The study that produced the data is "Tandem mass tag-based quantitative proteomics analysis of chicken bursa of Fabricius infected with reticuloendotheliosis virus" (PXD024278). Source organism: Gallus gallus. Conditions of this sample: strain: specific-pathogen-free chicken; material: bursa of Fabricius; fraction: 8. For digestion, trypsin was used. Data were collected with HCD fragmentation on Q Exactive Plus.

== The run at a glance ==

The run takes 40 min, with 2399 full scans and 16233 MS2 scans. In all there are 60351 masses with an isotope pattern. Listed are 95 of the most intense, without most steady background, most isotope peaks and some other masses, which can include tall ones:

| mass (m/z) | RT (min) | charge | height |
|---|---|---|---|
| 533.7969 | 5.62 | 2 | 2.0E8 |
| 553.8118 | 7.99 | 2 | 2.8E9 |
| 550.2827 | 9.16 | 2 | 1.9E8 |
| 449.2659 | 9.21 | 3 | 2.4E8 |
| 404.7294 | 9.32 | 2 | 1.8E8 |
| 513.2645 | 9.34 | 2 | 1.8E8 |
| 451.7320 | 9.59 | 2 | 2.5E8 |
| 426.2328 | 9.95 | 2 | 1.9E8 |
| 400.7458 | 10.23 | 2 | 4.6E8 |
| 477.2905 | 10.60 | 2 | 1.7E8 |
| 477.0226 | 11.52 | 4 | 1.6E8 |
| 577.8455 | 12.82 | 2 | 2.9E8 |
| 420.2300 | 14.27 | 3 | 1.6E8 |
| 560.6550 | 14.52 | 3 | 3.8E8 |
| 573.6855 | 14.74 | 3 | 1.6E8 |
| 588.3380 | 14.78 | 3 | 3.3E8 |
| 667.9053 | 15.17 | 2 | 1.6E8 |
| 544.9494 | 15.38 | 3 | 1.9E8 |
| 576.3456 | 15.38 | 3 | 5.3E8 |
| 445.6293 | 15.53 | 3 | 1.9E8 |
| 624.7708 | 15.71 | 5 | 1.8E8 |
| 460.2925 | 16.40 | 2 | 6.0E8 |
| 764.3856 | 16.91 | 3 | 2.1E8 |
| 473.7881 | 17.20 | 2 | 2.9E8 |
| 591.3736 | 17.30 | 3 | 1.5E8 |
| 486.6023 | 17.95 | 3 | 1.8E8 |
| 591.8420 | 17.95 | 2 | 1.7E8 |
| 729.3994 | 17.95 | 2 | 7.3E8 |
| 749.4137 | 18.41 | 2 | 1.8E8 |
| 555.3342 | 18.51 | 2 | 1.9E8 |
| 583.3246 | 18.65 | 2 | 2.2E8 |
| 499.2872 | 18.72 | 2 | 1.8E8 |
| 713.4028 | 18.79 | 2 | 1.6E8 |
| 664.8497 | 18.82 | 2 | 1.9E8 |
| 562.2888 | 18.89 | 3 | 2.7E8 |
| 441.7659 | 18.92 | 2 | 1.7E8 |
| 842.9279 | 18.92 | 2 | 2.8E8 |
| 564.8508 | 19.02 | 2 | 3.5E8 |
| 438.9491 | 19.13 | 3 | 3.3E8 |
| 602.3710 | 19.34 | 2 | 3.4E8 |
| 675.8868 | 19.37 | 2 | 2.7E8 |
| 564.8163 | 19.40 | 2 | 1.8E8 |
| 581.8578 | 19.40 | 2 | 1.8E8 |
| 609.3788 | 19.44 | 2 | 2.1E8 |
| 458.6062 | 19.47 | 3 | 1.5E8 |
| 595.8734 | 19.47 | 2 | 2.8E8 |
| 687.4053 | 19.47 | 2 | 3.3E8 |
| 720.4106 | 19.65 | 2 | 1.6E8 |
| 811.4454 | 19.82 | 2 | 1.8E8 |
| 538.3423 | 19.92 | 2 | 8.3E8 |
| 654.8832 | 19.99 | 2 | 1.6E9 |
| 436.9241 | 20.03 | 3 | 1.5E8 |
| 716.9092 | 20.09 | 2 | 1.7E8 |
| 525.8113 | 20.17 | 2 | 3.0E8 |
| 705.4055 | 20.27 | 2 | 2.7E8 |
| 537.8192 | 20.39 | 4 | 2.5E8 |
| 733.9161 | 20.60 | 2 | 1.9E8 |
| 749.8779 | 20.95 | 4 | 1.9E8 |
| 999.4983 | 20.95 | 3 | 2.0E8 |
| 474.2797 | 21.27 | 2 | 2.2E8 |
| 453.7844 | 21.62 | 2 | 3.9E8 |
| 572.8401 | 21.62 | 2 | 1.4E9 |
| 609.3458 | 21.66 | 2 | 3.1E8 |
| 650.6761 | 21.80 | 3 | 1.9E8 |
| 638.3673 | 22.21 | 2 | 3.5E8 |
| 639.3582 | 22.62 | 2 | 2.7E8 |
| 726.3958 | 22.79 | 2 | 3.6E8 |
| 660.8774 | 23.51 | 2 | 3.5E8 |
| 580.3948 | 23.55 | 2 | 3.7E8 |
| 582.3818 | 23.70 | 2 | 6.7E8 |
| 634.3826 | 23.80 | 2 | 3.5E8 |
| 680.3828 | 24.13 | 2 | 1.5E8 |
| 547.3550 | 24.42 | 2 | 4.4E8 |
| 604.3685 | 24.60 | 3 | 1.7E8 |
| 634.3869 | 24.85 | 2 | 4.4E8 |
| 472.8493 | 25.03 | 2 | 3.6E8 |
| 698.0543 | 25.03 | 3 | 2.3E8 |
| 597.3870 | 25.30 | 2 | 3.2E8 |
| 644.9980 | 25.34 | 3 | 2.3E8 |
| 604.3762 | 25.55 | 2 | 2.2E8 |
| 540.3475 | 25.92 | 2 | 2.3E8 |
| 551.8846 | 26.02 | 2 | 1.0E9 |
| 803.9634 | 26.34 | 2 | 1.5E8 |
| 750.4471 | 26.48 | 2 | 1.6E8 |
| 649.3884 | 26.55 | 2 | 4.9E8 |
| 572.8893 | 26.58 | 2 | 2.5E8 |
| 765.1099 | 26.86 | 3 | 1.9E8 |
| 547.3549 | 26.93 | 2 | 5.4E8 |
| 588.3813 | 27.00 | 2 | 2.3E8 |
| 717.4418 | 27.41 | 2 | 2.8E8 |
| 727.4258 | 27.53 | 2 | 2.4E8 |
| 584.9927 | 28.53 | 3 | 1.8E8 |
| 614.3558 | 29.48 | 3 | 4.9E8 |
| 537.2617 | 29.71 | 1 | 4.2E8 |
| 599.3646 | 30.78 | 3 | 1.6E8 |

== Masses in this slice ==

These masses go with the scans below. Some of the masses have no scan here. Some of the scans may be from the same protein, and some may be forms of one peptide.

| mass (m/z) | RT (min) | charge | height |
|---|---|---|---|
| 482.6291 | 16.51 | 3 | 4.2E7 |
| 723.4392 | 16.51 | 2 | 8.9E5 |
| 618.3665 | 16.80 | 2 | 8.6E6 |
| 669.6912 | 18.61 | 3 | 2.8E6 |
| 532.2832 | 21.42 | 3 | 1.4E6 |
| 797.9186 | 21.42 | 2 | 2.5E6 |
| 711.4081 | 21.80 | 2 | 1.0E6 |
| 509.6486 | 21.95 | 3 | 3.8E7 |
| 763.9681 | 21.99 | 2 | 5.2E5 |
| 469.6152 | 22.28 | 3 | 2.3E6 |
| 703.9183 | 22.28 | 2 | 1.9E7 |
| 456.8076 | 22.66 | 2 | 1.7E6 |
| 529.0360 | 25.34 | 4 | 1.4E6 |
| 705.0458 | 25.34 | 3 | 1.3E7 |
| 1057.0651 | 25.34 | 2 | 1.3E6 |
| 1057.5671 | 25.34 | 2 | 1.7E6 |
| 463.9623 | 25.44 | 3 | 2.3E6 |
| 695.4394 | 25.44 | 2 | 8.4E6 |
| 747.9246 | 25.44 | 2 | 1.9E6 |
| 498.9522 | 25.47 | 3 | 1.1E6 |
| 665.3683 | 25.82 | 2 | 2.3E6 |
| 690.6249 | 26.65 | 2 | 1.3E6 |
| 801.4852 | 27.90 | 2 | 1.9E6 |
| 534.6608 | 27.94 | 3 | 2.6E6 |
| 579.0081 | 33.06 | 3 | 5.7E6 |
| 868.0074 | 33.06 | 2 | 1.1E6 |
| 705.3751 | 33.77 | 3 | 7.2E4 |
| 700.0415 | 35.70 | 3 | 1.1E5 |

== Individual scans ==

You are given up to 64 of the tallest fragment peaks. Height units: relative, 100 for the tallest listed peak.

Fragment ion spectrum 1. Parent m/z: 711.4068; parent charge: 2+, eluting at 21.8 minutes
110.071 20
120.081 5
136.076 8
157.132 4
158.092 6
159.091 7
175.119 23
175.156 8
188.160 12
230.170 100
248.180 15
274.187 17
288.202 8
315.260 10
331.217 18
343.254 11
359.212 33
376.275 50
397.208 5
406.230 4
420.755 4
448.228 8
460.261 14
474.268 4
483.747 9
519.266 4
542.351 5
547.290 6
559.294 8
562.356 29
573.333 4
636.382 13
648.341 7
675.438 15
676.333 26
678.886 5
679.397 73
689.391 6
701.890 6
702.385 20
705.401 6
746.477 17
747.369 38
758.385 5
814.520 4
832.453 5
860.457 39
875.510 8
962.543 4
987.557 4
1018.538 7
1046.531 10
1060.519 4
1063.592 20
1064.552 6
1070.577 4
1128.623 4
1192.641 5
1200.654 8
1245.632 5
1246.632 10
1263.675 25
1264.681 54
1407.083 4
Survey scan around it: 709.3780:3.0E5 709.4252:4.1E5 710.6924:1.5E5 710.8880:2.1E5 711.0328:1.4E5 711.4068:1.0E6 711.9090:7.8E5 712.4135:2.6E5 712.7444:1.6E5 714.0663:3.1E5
Potential peptides:
1. (tmt)-ETSEALWK(tmt) (prob. 99%)
From: Lymphocyte antigen 75 (LY75, A0A8V0ZHS7)
Peak labels: tag ion (230.170), y1 (376.275), b6 (860.457), b5 (747.369), b1 (359.212), y2 (562.356), b4 (676.333), y7 (1063.592), a1 (331.217), y4 (746.477), y3 (675.438), b2 (460.261), b7 (1046.531), y5 (875.510), Imm-W (159.091), a7 (1018.538), a4 (648.341), b3 (547.290), a6 (832.453), y6 (962.543)

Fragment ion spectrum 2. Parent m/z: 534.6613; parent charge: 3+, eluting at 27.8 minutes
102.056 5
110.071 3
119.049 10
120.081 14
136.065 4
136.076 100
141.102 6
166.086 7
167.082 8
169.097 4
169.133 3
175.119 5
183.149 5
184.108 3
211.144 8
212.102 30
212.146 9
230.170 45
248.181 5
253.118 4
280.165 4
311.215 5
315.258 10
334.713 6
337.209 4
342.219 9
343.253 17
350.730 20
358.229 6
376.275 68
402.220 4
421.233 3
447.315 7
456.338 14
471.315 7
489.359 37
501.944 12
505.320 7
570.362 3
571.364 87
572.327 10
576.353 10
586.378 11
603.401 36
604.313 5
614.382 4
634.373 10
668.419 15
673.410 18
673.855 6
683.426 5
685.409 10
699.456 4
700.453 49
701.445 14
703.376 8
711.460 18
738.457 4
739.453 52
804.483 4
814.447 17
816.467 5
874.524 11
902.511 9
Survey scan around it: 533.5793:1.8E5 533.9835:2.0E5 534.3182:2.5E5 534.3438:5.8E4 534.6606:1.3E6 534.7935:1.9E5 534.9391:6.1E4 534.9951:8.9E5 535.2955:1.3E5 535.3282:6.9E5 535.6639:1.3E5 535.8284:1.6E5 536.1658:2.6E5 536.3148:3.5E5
Potential peptides:
1. (tmt)-ILDPAYPNIK(tmt) (prob. 99%)
From: Ubiquitin conjugation factor E4 B (UBE4B, A0A8V0YYV6)
Peak labels: Imm-Y (136.076), b3 (571.364), y1 (376.275), b5 (739.453), y4 (700.453), tag ion (230.170), y2 (489.359), y3 (603.401), int. PN (212.102), y4++ (350.730), a5 (711.460), b1 (343.253), b4 (668.419), b2 (456.338), a6 (874.524), y3-NH3 (586.378), a1 (315.258), y4-NH3++ (342.219), b6 (902.511), int. PA-CO (141.102), y4-NH3 (683.426), int. PA (169.097), int. PN-CO (184.108)

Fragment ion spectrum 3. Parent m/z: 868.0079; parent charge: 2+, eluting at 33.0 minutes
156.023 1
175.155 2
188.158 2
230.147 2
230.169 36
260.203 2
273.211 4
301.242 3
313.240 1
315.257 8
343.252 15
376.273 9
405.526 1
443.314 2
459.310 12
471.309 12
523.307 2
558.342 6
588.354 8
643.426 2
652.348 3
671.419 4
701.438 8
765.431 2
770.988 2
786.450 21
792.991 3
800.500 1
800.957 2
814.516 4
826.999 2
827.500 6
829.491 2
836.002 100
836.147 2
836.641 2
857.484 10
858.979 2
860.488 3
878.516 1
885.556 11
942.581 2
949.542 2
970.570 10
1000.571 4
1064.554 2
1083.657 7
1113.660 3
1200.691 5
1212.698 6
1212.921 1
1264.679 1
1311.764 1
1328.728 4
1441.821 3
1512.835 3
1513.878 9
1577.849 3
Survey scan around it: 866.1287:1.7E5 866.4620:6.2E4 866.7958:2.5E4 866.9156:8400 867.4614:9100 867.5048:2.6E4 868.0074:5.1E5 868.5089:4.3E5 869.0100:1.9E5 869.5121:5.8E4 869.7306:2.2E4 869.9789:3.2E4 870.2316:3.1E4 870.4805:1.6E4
Potential peptides:
1. (tmt)-LQSLDALLEM(ox)K(tmt) (prob. 99%)
From: Formin like 1 (FMNL1, A0A8V0ZV84)
Peak labels: precursor-CH4SO++ (836.002), tag ion (230.169), b5 (786.450), b1 (343.252), b2 (471.309), y2-CH4SO (459.310), y6-CH4SO (885.556), b7 (970.570), b6 (857.484), y1 (376.273), y3-CH4SO (588.354), y4-CH4SO (701.438), a1 (315.257), b8 (1083.657), b9 (1212.698), b3 (558.342), y9-CH4SO (1200.691), y5-CH4SO (814.516), b4 (671.419), y3 (652.348), y8-CH4SO (1113.660), y4 (765.431), a4 (643.426), a2 (443.314), y2 (523.307), a6 (829.491), a7 (942.581), y5 (878.516)

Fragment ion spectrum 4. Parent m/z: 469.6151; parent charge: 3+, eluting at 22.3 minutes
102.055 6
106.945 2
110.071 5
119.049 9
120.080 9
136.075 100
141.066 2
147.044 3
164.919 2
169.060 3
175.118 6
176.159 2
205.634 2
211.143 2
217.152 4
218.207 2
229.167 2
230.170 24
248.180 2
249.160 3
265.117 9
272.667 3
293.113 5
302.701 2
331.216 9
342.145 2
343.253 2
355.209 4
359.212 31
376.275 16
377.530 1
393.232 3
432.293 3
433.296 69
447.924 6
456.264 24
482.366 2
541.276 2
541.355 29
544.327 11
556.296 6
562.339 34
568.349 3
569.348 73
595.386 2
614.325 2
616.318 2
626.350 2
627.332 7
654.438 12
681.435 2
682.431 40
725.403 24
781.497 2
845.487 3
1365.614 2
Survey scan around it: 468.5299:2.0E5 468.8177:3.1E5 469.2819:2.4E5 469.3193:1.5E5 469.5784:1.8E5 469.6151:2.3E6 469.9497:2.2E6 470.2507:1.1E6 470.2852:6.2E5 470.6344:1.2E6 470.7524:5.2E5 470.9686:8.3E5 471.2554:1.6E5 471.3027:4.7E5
Potential peptides:
1. (tmt)-EPLIYEGK(tmt) (prob. 99%)
From: Formin like 1 (FMNL1, A0A8V0ZV84)
Peak labels: Imm-Y (136.075), b3 (569.348), y2 (433.296), b4 (682.431), y3 (562.339), b1 (359.212), a3 (541.355), y4 (725.403), tag ion (230.170), b2 (456.264), y1 (376.275), a4 (654.438), y3-H2O (544.327), int. YE-CO (265.117), a1 (331.216), Imm-E (102.055), int. YE (293.113), y2++ (217.152), y3-H2O++ (272.667), b5 (845.487), int. PL (211.143)

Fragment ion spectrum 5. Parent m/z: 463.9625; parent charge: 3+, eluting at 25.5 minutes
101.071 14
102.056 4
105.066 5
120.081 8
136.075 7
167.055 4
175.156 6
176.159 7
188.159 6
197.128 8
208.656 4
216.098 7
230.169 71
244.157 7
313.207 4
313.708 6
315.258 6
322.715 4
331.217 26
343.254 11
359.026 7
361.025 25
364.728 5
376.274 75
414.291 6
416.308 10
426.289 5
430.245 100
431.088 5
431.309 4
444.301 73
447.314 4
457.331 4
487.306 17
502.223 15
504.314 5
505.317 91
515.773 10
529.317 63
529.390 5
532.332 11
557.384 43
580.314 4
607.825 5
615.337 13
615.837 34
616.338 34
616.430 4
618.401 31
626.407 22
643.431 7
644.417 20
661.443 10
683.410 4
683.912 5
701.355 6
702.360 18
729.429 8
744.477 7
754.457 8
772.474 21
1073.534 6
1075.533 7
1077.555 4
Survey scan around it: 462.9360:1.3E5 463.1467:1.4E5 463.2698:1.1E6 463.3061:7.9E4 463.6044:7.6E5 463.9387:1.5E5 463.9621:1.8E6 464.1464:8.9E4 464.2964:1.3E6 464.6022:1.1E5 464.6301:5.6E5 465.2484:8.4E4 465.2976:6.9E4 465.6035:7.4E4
Potential peptides:
1. (tmt)-TILSQIEK(tmt) (prob. 99%)
From: Lymphocyte antigen 75 (LY75, A0A8V0ZHS7)
Peak labels: y2 (505.317), y1 (376.274), b2 (444.301), tag ion (230.169), b3 (557.384), y3 (618.401), b1 (331.217), b4-H2O (626.407), b5 (772.474), b4 (644.417), y2-H2O (487.306), Imm-Q (101.071), a2 (416.308), y4-NH3 (729.429), b5-H2O (754.457), int. SQ (216.098), y2-H2O++ (244.157), a5 (744.477), y4-H2O++ (364.728), b2-H2O (426.289), a3 (529.390), Imm-E (102.056)

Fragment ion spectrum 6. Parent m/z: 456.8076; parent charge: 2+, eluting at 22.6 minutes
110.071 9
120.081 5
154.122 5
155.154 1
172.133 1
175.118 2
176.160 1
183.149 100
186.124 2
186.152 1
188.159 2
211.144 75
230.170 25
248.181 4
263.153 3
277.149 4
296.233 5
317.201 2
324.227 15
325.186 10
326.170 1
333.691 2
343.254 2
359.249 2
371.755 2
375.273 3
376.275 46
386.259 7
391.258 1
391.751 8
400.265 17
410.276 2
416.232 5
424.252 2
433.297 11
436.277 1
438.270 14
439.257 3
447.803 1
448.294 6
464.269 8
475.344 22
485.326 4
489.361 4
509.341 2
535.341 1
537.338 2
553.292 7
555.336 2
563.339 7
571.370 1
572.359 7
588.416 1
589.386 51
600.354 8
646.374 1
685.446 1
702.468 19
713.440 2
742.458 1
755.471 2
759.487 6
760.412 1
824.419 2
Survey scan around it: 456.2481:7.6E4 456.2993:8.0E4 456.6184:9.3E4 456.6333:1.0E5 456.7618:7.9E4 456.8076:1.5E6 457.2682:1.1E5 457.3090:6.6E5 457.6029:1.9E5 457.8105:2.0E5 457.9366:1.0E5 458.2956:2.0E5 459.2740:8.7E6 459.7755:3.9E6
Potential peptides:
1. IPIGGVK(tmt) (prob. 90%)
From: E3 ubiquitin-protein ligase RBBP6 (RBBP6, A0A8V0YVP3)
Peak labels: a2 (183.149), b2 (211.144), y4 (589.386), y1 (376.275), tag ion (230.170), y2 (475.344), y5 (702.468), y6++ (400.265), b3 (324.227), b5 (438.270), int. PIGG (325.186), y6-NH3++ (391.751), y4-NH3 (572.359), precursor-NH3++ (448.294), a3 (296.233), b6 (537.338), a5 (410.276), y1-NH3 (359.249), a6 (509.341), int. PIGGV (424.252), y5-NH3 (685.446), precursor-H2O++ (447.803)

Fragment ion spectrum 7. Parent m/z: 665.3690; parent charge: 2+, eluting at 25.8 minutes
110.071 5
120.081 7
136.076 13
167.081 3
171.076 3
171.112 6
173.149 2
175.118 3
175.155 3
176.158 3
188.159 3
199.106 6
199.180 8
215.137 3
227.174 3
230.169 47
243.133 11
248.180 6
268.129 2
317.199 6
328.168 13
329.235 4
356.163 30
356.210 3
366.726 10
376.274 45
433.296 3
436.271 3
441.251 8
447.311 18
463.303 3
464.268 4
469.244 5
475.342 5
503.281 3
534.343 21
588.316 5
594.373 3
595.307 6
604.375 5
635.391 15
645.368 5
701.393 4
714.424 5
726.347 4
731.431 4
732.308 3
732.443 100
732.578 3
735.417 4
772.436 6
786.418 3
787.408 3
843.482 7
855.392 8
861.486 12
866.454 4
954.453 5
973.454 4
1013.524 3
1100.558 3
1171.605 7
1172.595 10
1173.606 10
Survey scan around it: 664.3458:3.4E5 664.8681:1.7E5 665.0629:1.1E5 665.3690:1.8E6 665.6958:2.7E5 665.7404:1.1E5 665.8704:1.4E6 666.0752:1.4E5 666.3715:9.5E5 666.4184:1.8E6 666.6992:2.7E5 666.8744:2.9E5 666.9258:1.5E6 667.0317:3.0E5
Potential peptides:
1. (tmt)-SFMMEVK(tmt) (prob. 99%)
From: E3 ubiquitin-protein ligase RBBP6 (RBBP6, A0A8V0YVP3)
Peak labels: tag ion (230.169), y1 (376.274), b5 (855.392), Imm-F (120.081), b1 (317.199), b3 (595.307), y3 (604.375), y2 (475.342), b6 (954.453), y4 (735.417), b2 (464.268), b4 (726.347), y5 (866.454), y6 (1013.524), a2 (436.271)

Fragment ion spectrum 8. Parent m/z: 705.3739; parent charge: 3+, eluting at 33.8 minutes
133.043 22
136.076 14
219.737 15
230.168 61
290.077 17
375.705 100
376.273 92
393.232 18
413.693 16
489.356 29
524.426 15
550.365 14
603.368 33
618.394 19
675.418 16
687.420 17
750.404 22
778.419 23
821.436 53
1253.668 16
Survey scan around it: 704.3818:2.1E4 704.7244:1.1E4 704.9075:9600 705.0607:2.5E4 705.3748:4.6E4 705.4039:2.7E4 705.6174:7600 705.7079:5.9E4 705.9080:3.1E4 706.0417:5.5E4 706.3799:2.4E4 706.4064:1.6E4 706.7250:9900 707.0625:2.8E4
Potential peptides:
1. (tmt)-YPLM(ox)ALC(cam)ELC(cam)EIK(tmt) (prob. 99%)
From: Ubiquitin conjugation factor E4 B (UBE4B, A0A8V0YYV6)
Peak labels: y1 (376.273), tag ion (230.168), b5 (821.436), b3 (603.368), y2 (489.356), y4 (778.419), b4 (750.404), Imm-C(cam) (133.043), y3 (618.394), b1 (393.232), int. C(cam)E (290.077), Imm-Y (136.076)

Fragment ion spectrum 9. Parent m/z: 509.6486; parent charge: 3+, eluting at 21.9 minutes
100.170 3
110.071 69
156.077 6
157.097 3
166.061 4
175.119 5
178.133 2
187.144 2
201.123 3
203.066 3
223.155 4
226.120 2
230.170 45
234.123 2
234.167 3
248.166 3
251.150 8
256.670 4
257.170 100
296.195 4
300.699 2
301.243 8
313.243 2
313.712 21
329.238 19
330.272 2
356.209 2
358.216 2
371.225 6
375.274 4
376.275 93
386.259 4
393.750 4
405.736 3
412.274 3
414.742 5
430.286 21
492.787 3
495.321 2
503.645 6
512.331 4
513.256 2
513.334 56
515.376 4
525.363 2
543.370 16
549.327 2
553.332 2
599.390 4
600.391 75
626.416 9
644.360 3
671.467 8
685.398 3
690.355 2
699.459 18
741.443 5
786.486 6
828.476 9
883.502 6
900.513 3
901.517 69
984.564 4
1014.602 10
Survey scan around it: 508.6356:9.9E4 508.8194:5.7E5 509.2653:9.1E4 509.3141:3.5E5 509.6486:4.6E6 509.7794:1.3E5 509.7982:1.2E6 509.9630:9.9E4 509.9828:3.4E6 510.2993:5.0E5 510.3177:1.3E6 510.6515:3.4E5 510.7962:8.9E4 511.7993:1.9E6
Potential peptides:
1. (tmt)-VTLGVSDLHK(tmt) (prob. 99%)
From: Glyoxalase domain-containing protein 4 (GLOD4, A0A8V1AKQ0)
Peak labels: y2++ (257.170), y1 (376.275), b4 (600.391), b7 (901.517), Imm-H (110.071), y2 (513.334), tag ion (230.170), y3++ (313.712), b2 (430.286), b1 (329.238), b5 (699.459), b3 (543.370), b8 (1014.602), y3 (626.416), y5 (828.476), int. LH (251.150), a5 (671.467), a1 (301.243), b6 (786.486), y4++ (371.225), b7-H2O (883.502), precursor-H2O+++ (503.645), y4 (741.443), y5++ (414.742), a3 (515.376), int. LH-CO (223.155), y7 (984.564), int. SD (203.066), y7++ (492.787), b2-H2O (412.274), y5-H2O++ (405.736), int. GV (157.097), y2-H2O (495.321), b3-H2O (525.363), y8++ (549.327)

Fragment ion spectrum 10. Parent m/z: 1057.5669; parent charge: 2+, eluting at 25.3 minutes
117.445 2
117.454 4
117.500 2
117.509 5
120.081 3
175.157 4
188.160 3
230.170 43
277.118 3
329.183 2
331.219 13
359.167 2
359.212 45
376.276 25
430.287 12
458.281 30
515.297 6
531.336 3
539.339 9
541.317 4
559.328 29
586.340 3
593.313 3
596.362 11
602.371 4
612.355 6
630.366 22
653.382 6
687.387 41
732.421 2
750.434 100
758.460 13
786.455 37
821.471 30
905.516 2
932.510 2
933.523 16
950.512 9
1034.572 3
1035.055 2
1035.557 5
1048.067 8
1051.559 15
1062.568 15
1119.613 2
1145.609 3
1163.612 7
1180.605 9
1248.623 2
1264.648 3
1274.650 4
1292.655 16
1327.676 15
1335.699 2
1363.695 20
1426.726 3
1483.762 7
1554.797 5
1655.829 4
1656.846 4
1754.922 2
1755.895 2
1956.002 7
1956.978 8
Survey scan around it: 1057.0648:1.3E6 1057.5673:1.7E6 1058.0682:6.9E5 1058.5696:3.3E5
Potential peptides:
1. (tmt)-EVTAGVFETEAPGGYK(tmt) as its M+1 isotope (prob. 99%)
From: Glyoxalase domain-containing protein 4 (GLOD4, A0A8V1AKQ0)
Peak labels: y5 (750.434), b1 (359.212), tag ion (230.170), b5 (687.387), b6 (786.455), y6 (821.471), b2 (458.281), b3 (559.328), y1 (376.276), b4 (630.366), b11 (1363.695), b10 (1292.655), b7 (933.523), y10 (1327.676), b8 (1062.568), y8 (1051.559), a6 (758.460), a1 (331.219), a2 (430.287), y3 (596.362), y9 (1180.605), y7 (950.512), y2 (539.339), precursor-H2O++ (1048.067), b9 (1163.612), y12 (1483.762), y4 (653.382), b4-H2O (612.355), y13 (1554.797), b3-H2O (541.317), a4 (602.371), b10-H2O (1274.650), a3 (531.336), Imm-F (120.081), b9-H2O (1145.609), a8 (1034.572), int. FE (277.118), y7-H2O (932.510), a11 (1335.699), y15 (1754.922), int. VTAG (329.183)

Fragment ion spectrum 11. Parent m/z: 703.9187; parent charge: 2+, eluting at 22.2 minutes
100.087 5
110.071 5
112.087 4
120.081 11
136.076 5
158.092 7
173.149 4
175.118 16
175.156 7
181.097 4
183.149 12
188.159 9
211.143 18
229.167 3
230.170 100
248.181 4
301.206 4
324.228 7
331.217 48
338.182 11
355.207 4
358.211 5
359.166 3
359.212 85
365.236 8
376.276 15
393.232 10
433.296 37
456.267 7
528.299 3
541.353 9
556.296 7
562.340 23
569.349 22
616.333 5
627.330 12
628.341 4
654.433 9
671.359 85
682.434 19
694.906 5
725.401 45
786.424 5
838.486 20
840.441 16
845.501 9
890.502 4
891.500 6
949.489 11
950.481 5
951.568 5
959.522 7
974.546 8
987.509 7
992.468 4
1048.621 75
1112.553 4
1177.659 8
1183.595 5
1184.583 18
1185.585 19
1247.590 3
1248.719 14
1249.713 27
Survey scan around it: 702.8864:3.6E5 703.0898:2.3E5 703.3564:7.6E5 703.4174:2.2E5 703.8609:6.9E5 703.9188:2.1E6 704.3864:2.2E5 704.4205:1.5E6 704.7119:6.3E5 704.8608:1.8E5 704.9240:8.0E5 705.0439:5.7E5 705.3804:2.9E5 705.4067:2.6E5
The same neutral mass as scan 4, at another charge and at about the same time. The peaks in common include scan 4's b2, b3, b4, b5, y1, y2, y3 and y4.
Potential peptides:
1. (tmt)-EPLIYEGK(tmt) (prob. 99%)
From: Formin like 1 (FMNL1, A0A8V0ZV84)
Peak labels: tag ion (230.170), b1 (359.212), y7 (1048.621), a1 (331.217), y4 (725.401), y2 (433.296), y3 (562.340), b3 (569.349), y5 (838.486), b4 (682.434), int. PL (211.143), y1 (376.276), int. PL-CO (183.149), a3 (541.353), b5 (845.501), b6 (974.546), b2 (456.267), int. PLI (324.228), y6 (951.568), Imm-Y (136.076), precursor-H2O++ (694.906), int. PLIYE (616.333)

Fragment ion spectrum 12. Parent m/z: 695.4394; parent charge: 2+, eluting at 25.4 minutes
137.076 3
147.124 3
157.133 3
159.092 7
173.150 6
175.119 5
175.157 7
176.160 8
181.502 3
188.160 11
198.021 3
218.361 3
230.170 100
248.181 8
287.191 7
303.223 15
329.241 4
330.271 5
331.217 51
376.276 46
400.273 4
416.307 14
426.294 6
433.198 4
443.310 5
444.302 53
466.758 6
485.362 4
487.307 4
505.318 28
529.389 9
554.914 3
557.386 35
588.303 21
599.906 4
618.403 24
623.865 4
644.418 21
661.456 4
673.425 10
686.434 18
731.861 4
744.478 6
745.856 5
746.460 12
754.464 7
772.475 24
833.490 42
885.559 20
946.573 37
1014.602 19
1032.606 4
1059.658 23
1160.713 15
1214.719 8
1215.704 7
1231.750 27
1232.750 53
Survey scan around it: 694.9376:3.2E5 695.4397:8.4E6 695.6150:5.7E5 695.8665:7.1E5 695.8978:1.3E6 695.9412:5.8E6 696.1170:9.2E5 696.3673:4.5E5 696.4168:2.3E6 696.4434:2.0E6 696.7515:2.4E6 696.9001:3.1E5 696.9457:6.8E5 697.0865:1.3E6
The same neutral mass as scan 5, in a different charge state and at about the same time. Recurring here: that scan's b1, b2, b3, b4, b5, y1, y2 and y3.
Potential peptides:
1. (tmt)-TILSQIEK(tmt) (prob. 99%)
From: Lymphocyte antigen 75 (LY75, A0A8V0ZHS7)
Peak labels: tag ion (230.170), b2 (444.302), b1 (331.217), y1 (376.276), y5 (833.490), y6 (946.573), b3 (557.386), y2 (505.318), b5 (772.475), y3 (618.403), y7 (1059.658), b4 (644.418), b6 (885.559), b7 (1014.602), precursor-H2O++ (686.434), a1 (303.223), a2 (416.307), y4 (746.460), a3 (529.389), b5-H2O (754.464), b2-H2O (426.294), a5 (744.478), y2-H2O (487.307)

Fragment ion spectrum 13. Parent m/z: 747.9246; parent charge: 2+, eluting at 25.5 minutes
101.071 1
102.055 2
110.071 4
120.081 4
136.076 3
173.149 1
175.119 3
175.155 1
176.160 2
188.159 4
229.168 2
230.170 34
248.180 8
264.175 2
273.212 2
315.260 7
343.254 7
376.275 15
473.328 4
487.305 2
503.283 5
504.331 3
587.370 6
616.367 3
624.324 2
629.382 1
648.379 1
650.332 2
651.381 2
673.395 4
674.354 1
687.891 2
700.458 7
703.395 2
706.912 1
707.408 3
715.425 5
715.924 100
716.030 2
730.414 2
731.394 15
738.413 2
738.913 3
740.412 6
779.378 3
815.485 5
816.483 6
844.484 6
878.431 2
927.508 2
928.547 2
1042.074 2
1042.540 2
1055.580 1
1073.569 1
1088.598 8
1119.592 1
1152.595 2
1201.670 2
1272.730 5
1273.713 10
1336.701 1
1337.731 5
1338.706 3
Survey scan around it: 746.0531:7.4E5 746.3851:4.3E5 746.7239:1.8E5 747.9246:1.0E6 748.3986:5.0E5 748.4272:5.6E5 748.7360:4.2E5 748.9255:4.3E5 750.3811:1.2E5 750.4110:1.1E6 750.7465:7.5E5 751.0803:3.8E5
Potential peptides:
1. (tmt)-IC(cam)LDIM(ox)QK(tmt) (prob. 99%)
From: Vigilin (HDLBP, P81021)
Peak labels: precursor-CH4SO++ (715.924), tag ion (230.170), b4 (731.394), y1 (376.275), y7-CH4SO (1088.598), b1 (343.254), y4-CH4SO (700.458), a1 (315.260), y3-CH4SO (587.370), a5 (816.483), b5 (844.484), b2 (503.283), y5-CH4SO (815.485), y2 (504.331), b3 (616.367), precursor-H2O++ (738.913), y7 (1152.595), a4 (703.395), y2-NH3 (487.305), b7-CH4SO (1055.580), Imm-Q (101.071)

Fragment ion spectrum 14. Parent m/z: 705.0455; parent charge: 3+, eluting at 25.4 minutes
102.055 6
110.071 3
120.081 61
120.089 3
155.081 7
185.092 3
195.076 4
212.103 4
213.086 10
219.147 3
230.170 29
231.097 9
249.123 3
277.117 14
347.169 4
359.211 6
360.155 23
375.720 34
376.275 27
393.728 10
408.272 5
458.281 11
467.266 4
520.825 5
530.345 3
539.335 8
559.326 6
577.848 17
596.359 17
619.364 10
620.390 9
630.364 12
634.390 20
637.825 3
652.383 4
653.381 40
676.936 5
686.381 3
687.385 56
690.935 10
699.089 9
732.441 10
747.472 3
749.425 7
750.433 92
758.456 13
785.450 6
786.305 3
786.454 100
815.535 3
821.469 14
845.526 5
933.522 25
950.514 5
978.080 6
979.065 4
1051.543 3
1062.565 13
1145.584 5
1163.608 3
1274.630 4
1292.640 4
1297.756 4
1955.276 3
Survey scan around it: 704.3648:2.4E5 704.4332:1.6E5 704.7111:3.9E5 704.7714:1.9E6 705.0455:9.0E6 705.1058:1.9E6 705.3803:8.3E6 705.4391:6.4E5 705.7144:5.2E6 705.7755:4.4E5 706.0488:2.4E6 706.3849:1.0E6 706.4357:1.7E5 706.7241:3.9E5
Potential peptides:
1. (tmt)-EVTAGVFETEAPGGYK(tmt) (prob. 99%)
From: Glyoxalase domain-containing protein 4 (GLOD4, A0A8V1AKQ0)
Peak labels: b6 (786.454), y5 (750.433), Imm-F (120.081), b5 (687.385), y4 (653.381), y5++ (375.720), tag ion (230.170), y1 (376.275), b7 (933.522), y3 (596.359), y6 (821.469), int. FE (277.117), a6 (758.456), b8 (1062.565), b4 (630.364), b2 (458.281), int. ET-H2O (213.086), int. ET (231.097), y2 (539.335), int. PG (155.081), Imm-E (102.055), b3 (559.326), b1 (359.211), y7 (950.514), int. PGG (212.103), b9 (1163.608), int. FE-CO (249.123)

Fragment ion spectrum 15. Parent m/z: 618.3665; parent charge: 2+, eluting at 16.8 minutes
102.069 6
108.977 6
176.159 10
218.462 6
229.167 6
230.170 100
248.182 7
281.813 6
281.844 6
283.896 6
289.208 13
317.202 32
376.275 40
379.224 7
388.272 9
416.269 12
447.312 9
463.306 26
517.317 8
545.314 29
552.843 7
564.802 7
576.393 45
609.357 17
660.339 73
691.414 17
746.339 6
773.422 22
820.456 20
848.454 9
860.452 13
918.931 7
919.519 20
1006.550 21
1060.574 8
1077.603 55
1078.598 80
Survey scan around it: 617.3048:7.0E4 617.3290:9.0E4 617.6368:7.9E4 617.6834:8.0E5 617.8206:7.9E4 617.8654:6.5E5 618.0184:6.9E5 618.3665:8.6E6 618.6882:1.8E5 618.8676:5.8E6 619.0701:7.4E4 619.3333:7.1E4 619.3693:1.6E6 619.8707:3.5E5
Potential peptides:
1. (tmt)-SVEDLSK(tmt) (prob. 99%)
From: Formin like 1 (FMNL1, A0A8V0ZV84)
Peak labels: tag ion (230.170), b4 (660.339), y3 (576.393), y1 (376.275), b1 (317.202), b3 (545.314), y2 (463.306), b5 (773.422), y5 (820.456), y6 (919.519), precursor-H2O++ (609.357), y4 (691.414), b6 (860.452), a1 (289.208), b2 (416.269), a2 (388.272), a3 (517.317)

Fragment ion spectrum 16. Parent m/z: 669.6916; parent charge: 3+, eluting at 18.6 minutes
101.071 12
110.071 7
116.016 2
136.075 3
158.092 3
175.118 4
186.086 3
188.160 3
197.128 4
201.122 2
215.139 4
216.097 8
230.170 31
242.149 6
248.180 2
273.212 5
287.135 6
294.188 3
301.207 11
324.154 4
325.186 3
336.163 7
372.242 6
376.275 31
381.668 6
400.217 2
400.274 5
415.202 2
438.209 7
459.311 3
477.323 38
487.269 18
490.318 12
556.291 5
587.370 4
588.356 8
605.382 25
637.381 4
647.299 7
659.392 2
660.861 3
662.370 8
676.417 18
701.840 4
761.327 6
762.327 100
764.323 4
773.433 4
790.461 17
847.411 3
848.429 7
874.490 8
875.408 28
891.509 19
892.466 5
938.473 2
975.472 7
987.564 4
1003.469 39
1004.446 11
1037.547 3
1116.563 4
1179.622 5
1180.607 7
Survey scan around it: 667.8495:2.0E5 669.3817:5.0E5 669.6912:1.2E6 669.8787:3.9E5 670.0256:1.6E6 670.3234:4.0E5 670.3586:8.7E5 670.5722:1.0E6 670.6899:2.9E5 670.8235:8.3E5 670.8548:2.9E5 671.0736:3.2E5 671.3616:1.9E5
Potential peptides:
1. (tmt)-AADC(cam)DLQITNAQTK(tmt) (prob. 99%)
From: E3 ubiquitin-protein ligase RBBP6 (RBBP6, A0A8V0YVP3)
Peak labels: b5 (762.327), b7 (1003.469), y2 (477.323), tag ion (230.170), y1 (376.275), b6 (875.408), y3 (605.382), y6 (891.509), y4 (676.417), b3 (487.269), y5 (790.461), Imm-Q (101.071), b1 (301.207), int. TN (216.097), y3-NH3 (588.356), y6-NH3 (874.490), a7 (975.472), b4 (647.299), b2 (372.242), int. TNA (287.135), int. LQ (242.149), a1 (273.212), int. IT-H2O (197.128), y7-NH3 (987.564), y5-NH3 (773.433), b8 (1116.563), y3-H2O (587.370), int. IT (215.139), y3-H2O++ (294.188), a6 (847.411), y2-H2O (459.311), int. NA (186.086), int. NA-CO (158.092), int. ITNA (400.217), y4-NH3 (659.392)

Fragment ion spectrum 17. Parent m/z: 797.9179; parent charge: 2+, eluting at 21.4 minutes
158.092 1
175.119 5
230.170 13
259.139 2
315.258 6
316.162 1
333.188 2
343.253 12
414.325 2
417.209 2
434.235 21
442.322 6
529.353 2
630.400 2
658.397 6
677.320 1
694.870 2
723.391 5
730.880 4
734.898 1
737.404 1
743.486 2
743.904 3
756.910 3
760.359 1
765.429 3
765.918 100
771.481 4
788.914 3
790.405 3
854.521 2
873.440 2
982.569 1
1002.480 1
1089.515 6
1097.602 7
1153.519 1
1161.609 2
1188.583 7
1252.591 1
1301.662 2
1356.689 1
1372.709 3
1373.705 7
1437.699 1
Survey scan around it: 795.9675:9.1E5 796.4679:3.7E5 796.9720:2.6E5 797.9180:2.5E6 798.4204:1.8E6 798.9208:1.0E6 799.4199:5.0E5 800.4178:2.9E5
Potential peptides:
1. (tmt)-LVSELM(ox)QDTGTR (prob. 99%)
From: Vigilin (HDLBP, P81021)
Peak labels: precursor-CH4SO++ (765.918), y4 (434.235), tag ion (230.170), b1 (343.253), y11-CH4SO (1188.583), b8-CH4SO (1097.602), b2 (442.322), y10-CH4SO (1089.515), b4 (658.397), a1 (315.258), y1 (175.119), b5 (771.481), precursor-H2O++ (788.914), y4-NH3 (417.209), y8-CH4SO (873.440), b10-H2O (1301.662), a2 (414.325), b6-CH4SO (854.521), a5 (743.486), y3 (333.188), y2-NH3 (259.139), a4 (630.400), b3 (529.353), b8 (1161.609), y1-NH3 (158.092), y10 (1153.519), y7-CH4SO (760.359), y3-NH3 (316.162), b7-CH4SO (982.569), y6 (677.320), y11 (1252.591), y9-CH4SO (1002.480)

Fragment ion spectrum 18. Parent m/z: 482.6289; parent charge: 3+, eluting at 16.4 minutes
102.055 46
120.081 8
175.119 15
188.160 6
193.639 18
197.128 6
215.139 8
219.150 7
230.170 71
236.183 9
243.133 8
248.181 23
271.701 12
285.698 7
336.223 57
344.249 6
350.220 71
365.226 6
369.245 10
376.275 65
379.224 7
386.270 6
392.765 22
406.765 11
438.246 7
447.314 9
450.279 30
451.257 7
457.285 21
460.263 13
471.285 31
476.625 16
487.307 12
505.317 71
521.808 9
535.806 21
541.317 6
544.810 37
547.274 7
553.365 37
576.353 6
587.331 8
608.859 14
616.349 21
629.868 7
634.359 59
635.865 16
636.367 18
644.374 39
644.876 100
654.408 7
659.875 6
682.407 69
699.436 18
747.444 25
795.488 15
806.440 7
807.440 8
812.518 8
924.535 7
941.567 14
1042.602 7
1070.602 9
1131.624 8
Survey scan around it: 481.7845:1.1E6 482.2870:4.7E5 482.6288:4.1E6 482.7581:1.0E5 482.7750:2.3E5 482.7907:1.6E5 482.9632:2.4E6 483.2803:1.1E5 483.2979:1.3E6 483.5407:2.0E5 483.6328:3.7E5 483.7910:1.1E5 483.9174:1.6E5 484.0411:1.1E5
Potential peptides:
1. (tmt)-RLAELEEK(tmt) (prob. 99%)
From: Formin like 1 (FMNL1, A0A8V0ZV84)
Peak labels: b4++ (350.220), y2 (505.317), tag ion (230.170), b4-NH3 (682.407), y1 (376.275), y3 (634.359), Imm-E (102.055), b3-NH3 (553.365), b6++ (471.285), y4 (747.444), y3-H2O (616.349), b7++ (535.806), b1++ (193.639), b4 (699.436), precursor-H2O+++ (476.625), b5-NH3 (795.488), b6 (941.567), y2-H2O (487.307), b5++ (406.765), b7 (1070.602), int. EL-CO (215.139), int. EL (243.133), b5 (812.518), b6-NH3 (924.535), y7-H2O (1042.602), b3++ (285.698), b1 (386.270)

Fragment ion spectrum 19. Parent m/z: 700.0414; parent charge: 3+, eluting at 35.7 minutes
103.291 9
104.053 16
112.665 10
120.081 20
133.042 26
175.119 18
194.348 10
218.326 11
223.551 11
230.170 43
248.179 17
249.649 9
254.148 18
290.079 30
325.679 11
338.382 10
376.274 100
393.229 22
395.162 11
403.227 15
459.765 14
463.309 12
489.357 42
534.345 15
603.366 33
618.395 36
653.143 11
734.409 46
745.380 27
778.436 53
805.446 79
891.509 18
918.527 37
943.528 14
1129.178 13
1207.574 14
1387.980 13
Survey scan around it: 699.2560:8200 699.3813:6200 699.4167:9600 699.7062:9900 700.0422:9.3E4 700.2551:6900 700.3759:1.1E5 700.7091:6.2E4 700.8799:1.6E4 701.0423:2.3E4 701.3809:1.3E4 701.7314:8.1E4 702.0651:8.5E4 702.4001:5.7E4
Relative to scan 8, this peptide measures about 16.00 Da lighter. The peaks in common include that scan's b1, b3, y1, y2, y3 and y4. Shifted by that mass: that scan's b4 to 734.409, b5 to 805.446.
Potential peptides:
1. (tmt)-YPLMALC(cam)ELC(cam)EIK(tmt) (prob. 99%)
From: Ubiquitin conjugation factor E4 B (UBE4B, A0A8V0YYV6)
Peak labels: y1 (376.274), b5 (805.446), y4 (778.436), b4 (734.409), tag ion (230.170), y2 (489.357), b6 (918.527), y3 (618.395), b3 (603.366), int. C(cam)E (290.079), Imm-C(cam) (133.042), b1 (393.229), y5 (891.509), Imm-M (104.053)

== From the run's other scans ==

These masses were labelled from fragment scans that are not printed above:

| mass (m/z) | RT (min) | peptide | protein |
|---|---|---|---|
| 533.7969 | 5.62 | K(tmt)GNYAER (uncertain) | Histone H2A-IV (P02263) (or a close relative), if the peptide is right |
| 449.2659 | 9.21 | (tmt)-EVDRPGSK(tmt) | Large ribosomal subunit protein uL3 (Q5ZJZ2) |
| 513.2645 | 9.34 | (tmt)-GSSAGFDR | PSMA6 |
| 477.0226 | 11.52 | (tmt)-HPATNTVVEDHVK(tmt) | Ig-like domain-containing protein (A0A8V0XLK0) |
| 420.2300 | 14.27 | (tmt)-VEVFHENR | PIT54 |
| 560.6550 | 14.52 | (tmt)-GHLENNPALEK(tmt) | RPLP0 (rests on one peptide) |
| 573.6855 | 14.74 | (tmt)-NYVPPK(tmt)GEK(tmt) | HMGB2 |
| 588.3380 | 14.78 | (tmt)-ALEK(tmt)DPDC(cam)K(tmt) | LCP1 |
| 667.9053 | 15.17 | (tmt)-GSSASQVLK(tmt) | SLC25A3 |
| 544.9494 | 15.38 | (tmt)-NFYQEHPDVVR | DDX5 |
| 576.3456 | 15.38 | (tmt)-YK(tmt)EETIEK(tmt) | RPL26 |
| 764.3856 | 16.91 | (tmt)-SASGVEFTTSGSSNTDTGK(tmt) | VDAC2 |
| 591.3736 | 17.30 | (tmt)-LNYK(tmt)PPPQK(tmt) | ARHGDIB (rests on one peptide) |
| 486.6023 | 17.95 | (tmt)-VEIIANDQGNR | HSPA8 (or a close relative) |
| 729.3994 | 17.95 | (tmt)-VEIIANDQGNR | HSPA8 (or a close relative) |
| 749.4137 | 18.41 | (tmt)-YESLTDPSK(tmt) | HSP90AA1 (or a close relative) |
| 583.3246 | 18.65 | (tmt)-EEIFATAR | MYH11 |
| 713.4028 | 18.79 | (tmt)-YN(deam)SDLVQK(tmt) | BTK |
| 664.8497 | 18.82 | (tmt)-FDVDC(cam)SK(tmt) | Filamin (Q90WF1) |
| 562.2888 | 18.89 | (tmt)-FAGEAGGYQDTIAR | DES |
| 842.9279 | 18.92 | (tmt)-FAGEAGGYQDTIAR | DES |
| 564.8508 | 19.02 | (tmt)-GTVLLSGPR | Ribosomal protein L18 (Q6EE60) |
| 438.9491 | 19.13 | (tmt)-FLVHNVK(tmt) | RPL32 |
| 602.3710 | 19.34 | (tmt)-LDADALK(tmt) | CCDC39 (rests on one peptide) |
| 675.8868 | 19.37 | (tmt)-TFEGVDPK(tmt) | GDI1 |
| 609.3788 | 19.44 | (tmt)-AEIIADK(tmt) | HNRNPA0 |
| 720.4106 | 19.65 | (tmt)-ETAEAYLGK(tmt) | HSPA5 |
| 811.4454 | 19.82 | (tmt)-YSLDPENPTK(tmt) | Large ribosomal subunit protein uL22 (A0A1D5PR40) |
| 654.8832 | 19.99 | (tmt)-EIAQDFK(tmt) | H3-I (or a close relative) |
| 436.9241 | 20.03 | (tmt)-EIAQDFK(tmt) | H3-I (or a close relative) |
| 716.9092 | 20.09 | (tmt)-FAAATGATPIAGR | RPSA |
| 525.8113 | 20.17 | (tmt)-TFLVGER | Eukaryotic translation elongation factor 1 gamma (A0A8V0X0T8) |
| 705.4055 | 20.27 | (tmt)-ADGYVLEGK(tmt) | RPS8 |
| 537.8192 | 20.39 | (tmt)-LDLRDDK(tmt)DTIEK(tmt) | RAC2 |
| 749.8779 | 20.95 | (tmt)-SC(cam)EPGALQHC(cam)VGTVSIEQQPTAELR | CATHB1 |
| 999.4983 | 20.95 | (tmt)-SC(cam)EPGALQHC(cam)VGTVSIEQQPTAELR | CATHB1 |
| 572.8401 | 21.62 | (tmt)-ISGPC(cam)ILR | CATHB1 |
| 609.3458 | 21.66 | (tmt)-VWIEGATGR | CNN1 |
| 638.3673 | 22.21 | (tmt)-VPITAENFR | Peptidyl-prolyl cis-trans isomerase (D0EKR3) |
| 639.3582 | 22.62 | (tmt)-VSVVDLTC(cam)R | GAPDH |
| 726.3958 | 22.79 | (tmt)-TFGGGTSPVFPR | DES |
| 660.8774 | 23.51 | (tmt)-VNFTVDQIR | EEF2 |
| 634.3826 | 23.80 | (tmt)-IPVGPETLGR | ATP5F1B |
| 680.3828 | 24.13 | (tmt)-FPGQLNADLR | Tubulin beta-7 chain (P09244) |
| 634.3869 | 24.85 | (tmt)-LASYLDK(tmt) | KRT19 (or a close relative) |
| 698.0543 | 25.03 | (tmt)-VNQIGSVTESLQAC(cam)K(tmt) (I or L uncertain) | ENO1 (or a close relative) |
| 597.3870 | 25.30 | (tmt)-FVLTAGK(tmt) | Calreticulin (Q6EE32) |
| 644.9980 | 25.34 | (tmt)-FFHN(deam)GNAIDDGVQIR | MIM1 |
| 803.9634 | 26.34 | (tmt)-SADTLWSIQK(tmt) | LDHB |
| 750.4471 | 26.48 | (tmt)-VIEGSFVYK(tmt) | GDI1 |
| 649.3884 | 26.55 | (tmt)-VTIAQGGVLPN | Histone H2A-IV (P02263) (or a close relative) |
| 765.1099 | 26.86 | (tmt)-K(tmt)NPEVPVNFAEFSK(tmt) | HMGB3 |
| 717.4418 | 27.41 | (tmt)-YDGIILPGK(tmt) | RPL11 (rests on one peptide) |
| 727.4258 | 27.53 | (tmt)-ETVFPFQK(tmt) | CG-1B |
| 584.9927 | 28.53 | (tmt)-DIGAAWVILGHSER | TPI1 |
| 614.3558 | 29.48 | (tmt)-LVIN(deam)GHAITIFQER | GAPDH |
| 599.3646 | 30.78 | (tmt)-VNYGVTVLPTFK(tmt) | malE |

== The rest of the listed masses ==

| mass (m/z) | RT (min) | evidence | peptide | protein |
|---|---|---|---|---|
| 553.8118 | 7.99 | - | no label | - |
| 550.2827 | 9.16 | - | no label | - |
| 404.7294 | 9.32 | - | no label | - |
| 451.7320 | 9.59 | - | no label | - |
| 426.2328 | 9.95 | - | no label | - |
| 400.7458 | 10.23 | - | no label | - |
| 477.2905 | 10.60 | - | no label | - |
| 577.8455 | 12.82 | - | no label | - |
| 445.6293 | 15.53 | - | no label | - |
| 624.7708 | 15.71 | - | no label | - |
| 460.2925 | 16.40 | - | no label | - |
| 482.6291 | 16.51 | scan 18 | (tmt)-RLAELEEK(tmt) | FMNL1 |
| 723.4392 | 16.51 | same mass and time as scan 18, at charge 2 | (tmt)-RLAELEEK(tmt) | FMNL1 |
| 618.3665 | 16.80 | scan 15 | (tmt)-SVEDLSK(tmt) | FMNL1 |
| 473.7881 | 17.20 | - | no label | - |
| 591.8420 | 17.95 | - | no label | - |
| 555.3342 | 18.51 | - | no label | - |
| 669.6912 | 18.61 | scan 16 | (tmt)-AADC(cam)DLQITNAQTK(tmt) | RBBP6 |
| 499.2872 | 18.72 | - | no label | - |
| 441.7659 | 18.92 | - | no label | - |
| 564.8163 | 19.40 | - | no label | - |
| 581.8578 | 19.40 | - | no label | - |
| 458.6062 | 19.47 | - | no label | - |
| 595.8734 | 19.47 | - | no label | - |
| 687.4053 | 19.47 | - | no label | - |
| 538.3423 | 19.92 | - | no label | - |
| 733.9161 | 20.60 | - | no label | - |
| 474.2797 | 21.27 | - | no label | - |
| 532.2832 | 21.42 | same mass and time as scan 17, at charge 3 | (tmt)-LVSELM(ox)QDTGTR | HDLBP |
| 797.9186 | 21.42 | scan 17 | (tmt)-LVSELM(ox)QDTGTR | HDLBP |
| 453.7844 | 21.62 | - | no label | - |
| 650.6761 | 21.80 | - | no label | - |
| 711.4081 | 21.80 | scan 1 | (tmt)-ETSEALWK(tmt) | LY75 |
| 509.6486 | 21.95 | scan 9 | (tmt)-VTLGVSDLHK(tmt) | GLOD4 |
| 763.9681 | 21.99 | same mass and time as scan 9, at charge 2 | (tmt)-VTLGVSDLHK(tmt) | GLOD4 |
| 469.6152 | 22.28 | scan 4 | (tmt)-EPLIYEGK(tmt) | FMNL1 |
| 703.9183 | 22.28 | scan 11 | (tmt)-EPLIYEGK(tmt) | FMNL1 |
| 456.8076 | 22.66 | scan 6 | IPIGGVK(tmt) | RBBP6 |
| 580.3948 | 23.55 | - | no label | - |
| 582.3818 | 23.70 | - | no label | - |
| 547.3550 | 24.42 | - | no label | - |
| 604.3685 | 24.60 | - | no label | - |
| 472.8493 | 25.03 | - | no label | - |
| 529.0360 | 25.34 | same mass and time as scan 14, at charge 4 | (tmt)-EVTAGVFETEAPGGYK(tmt) | GLOD4 |
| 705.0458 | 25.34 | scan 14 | (tmt)-EVTAGVFETEAPGGYK(tmt) | GLOD4 |
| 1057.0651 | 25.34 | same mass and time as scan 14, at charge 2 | (tmt)-EVTAGVFETEAPGGYK(tmt) | GLOD4 |
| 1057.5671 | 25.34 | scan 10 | (tmt)-EVTAGVFETEAPGGYK(tmt) as its M+1 isotope | GLOD4 |
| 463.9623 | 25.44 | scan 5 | (tmt)-TILSQIEK(tmt) | LY75 |
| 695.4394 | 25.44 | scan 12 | (tmt)-TILSQIEK(tmt) | LY75 |
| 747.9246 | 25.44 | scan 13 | (tmt)-IC(cam)LDIM(ox)QK(tmt) | HDLBP |
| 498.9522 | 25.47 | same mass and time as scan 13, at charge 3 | (tmt)-IC(cam)LDIM(ox)QK(tmt) | HDLBP |
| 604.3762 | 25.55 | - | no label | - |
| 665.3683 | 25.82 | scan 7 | (tmt)-SFMMEVK(tmt) | RBBP6 |
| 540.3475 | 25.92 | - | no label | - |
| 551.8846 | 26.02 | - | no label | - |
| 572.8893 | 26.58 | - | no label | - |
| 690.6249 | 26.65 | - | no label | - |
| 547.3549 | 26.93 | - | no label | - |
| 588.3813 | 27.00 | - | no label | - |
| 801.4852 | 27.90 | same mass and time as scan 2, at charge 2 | (tmt)-ILDPAYPNIK(tmt) | UBE4B |
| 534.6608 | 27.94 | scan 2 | (tmt)-ILDPAYPNIK(tmt) | UBE4B |
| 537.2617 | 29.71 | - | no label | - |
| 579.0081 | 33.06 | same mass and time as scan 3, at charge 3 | (tmt)-LQSLDALLEM(ox)K(tmt) | FMNL1 |
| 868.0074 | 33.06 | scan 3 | (tmt)-LQSLDALLEM(ox)K(tmt) | FMNL1 |
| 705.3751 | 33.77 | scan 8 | (tmt)-YPLM(ox)ALC(cam)ELC(cam)EIK(tmt) | UBE4B |
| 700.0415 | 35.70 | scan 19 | (tmt)-YPLMALC(cam)ELC(cam)EIK(tmt) | UBE4B |

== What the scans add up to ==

- Scans 1, 5 and 12: 2 peptides of Lymphocyte antigen 75 (LY75, A0A8V0ZHS7). These scans cover residues 58-65 and 860-867 of its 1732 residues.
- Scans 2, 8 and 19: 2 peptides of Ubiquitin conjugation factor E4 B (UBE4B, A0A8V0YYV6). These scans cover residues 587-599 and 901-910 of its 1346 residues.
- Scans 3, 4, 11, 15 and 18: 4 peptides of Formin like 1 (FMNL1, A0A8V0ZV84). These scans cover residues 283-289, 574-581, 956-966 and 1151-1158 of its 1197 residues.
- Scans 6, 7 and 16: 3 peptides of E3 ubiquitin-protein ligase RBBP6 (RBBP6, A0A8V0YVP3). These scans cover residues 41-54, 75-81 and 210-216 of its 1967 residues.
- Scans 9, 10 and 14: 2 peptides of Glyoxalase domain-containing protein 4 (GLOD4, A0A8V1AKQ0). These scans cover residues 121-136 and 153-162 of its 310 residues.
- Scans 13 and 17: 2 peptides of Vigilin (HDLBP, P81021). These scans cover residues 102-109 and 243-254 of its 1270 residues.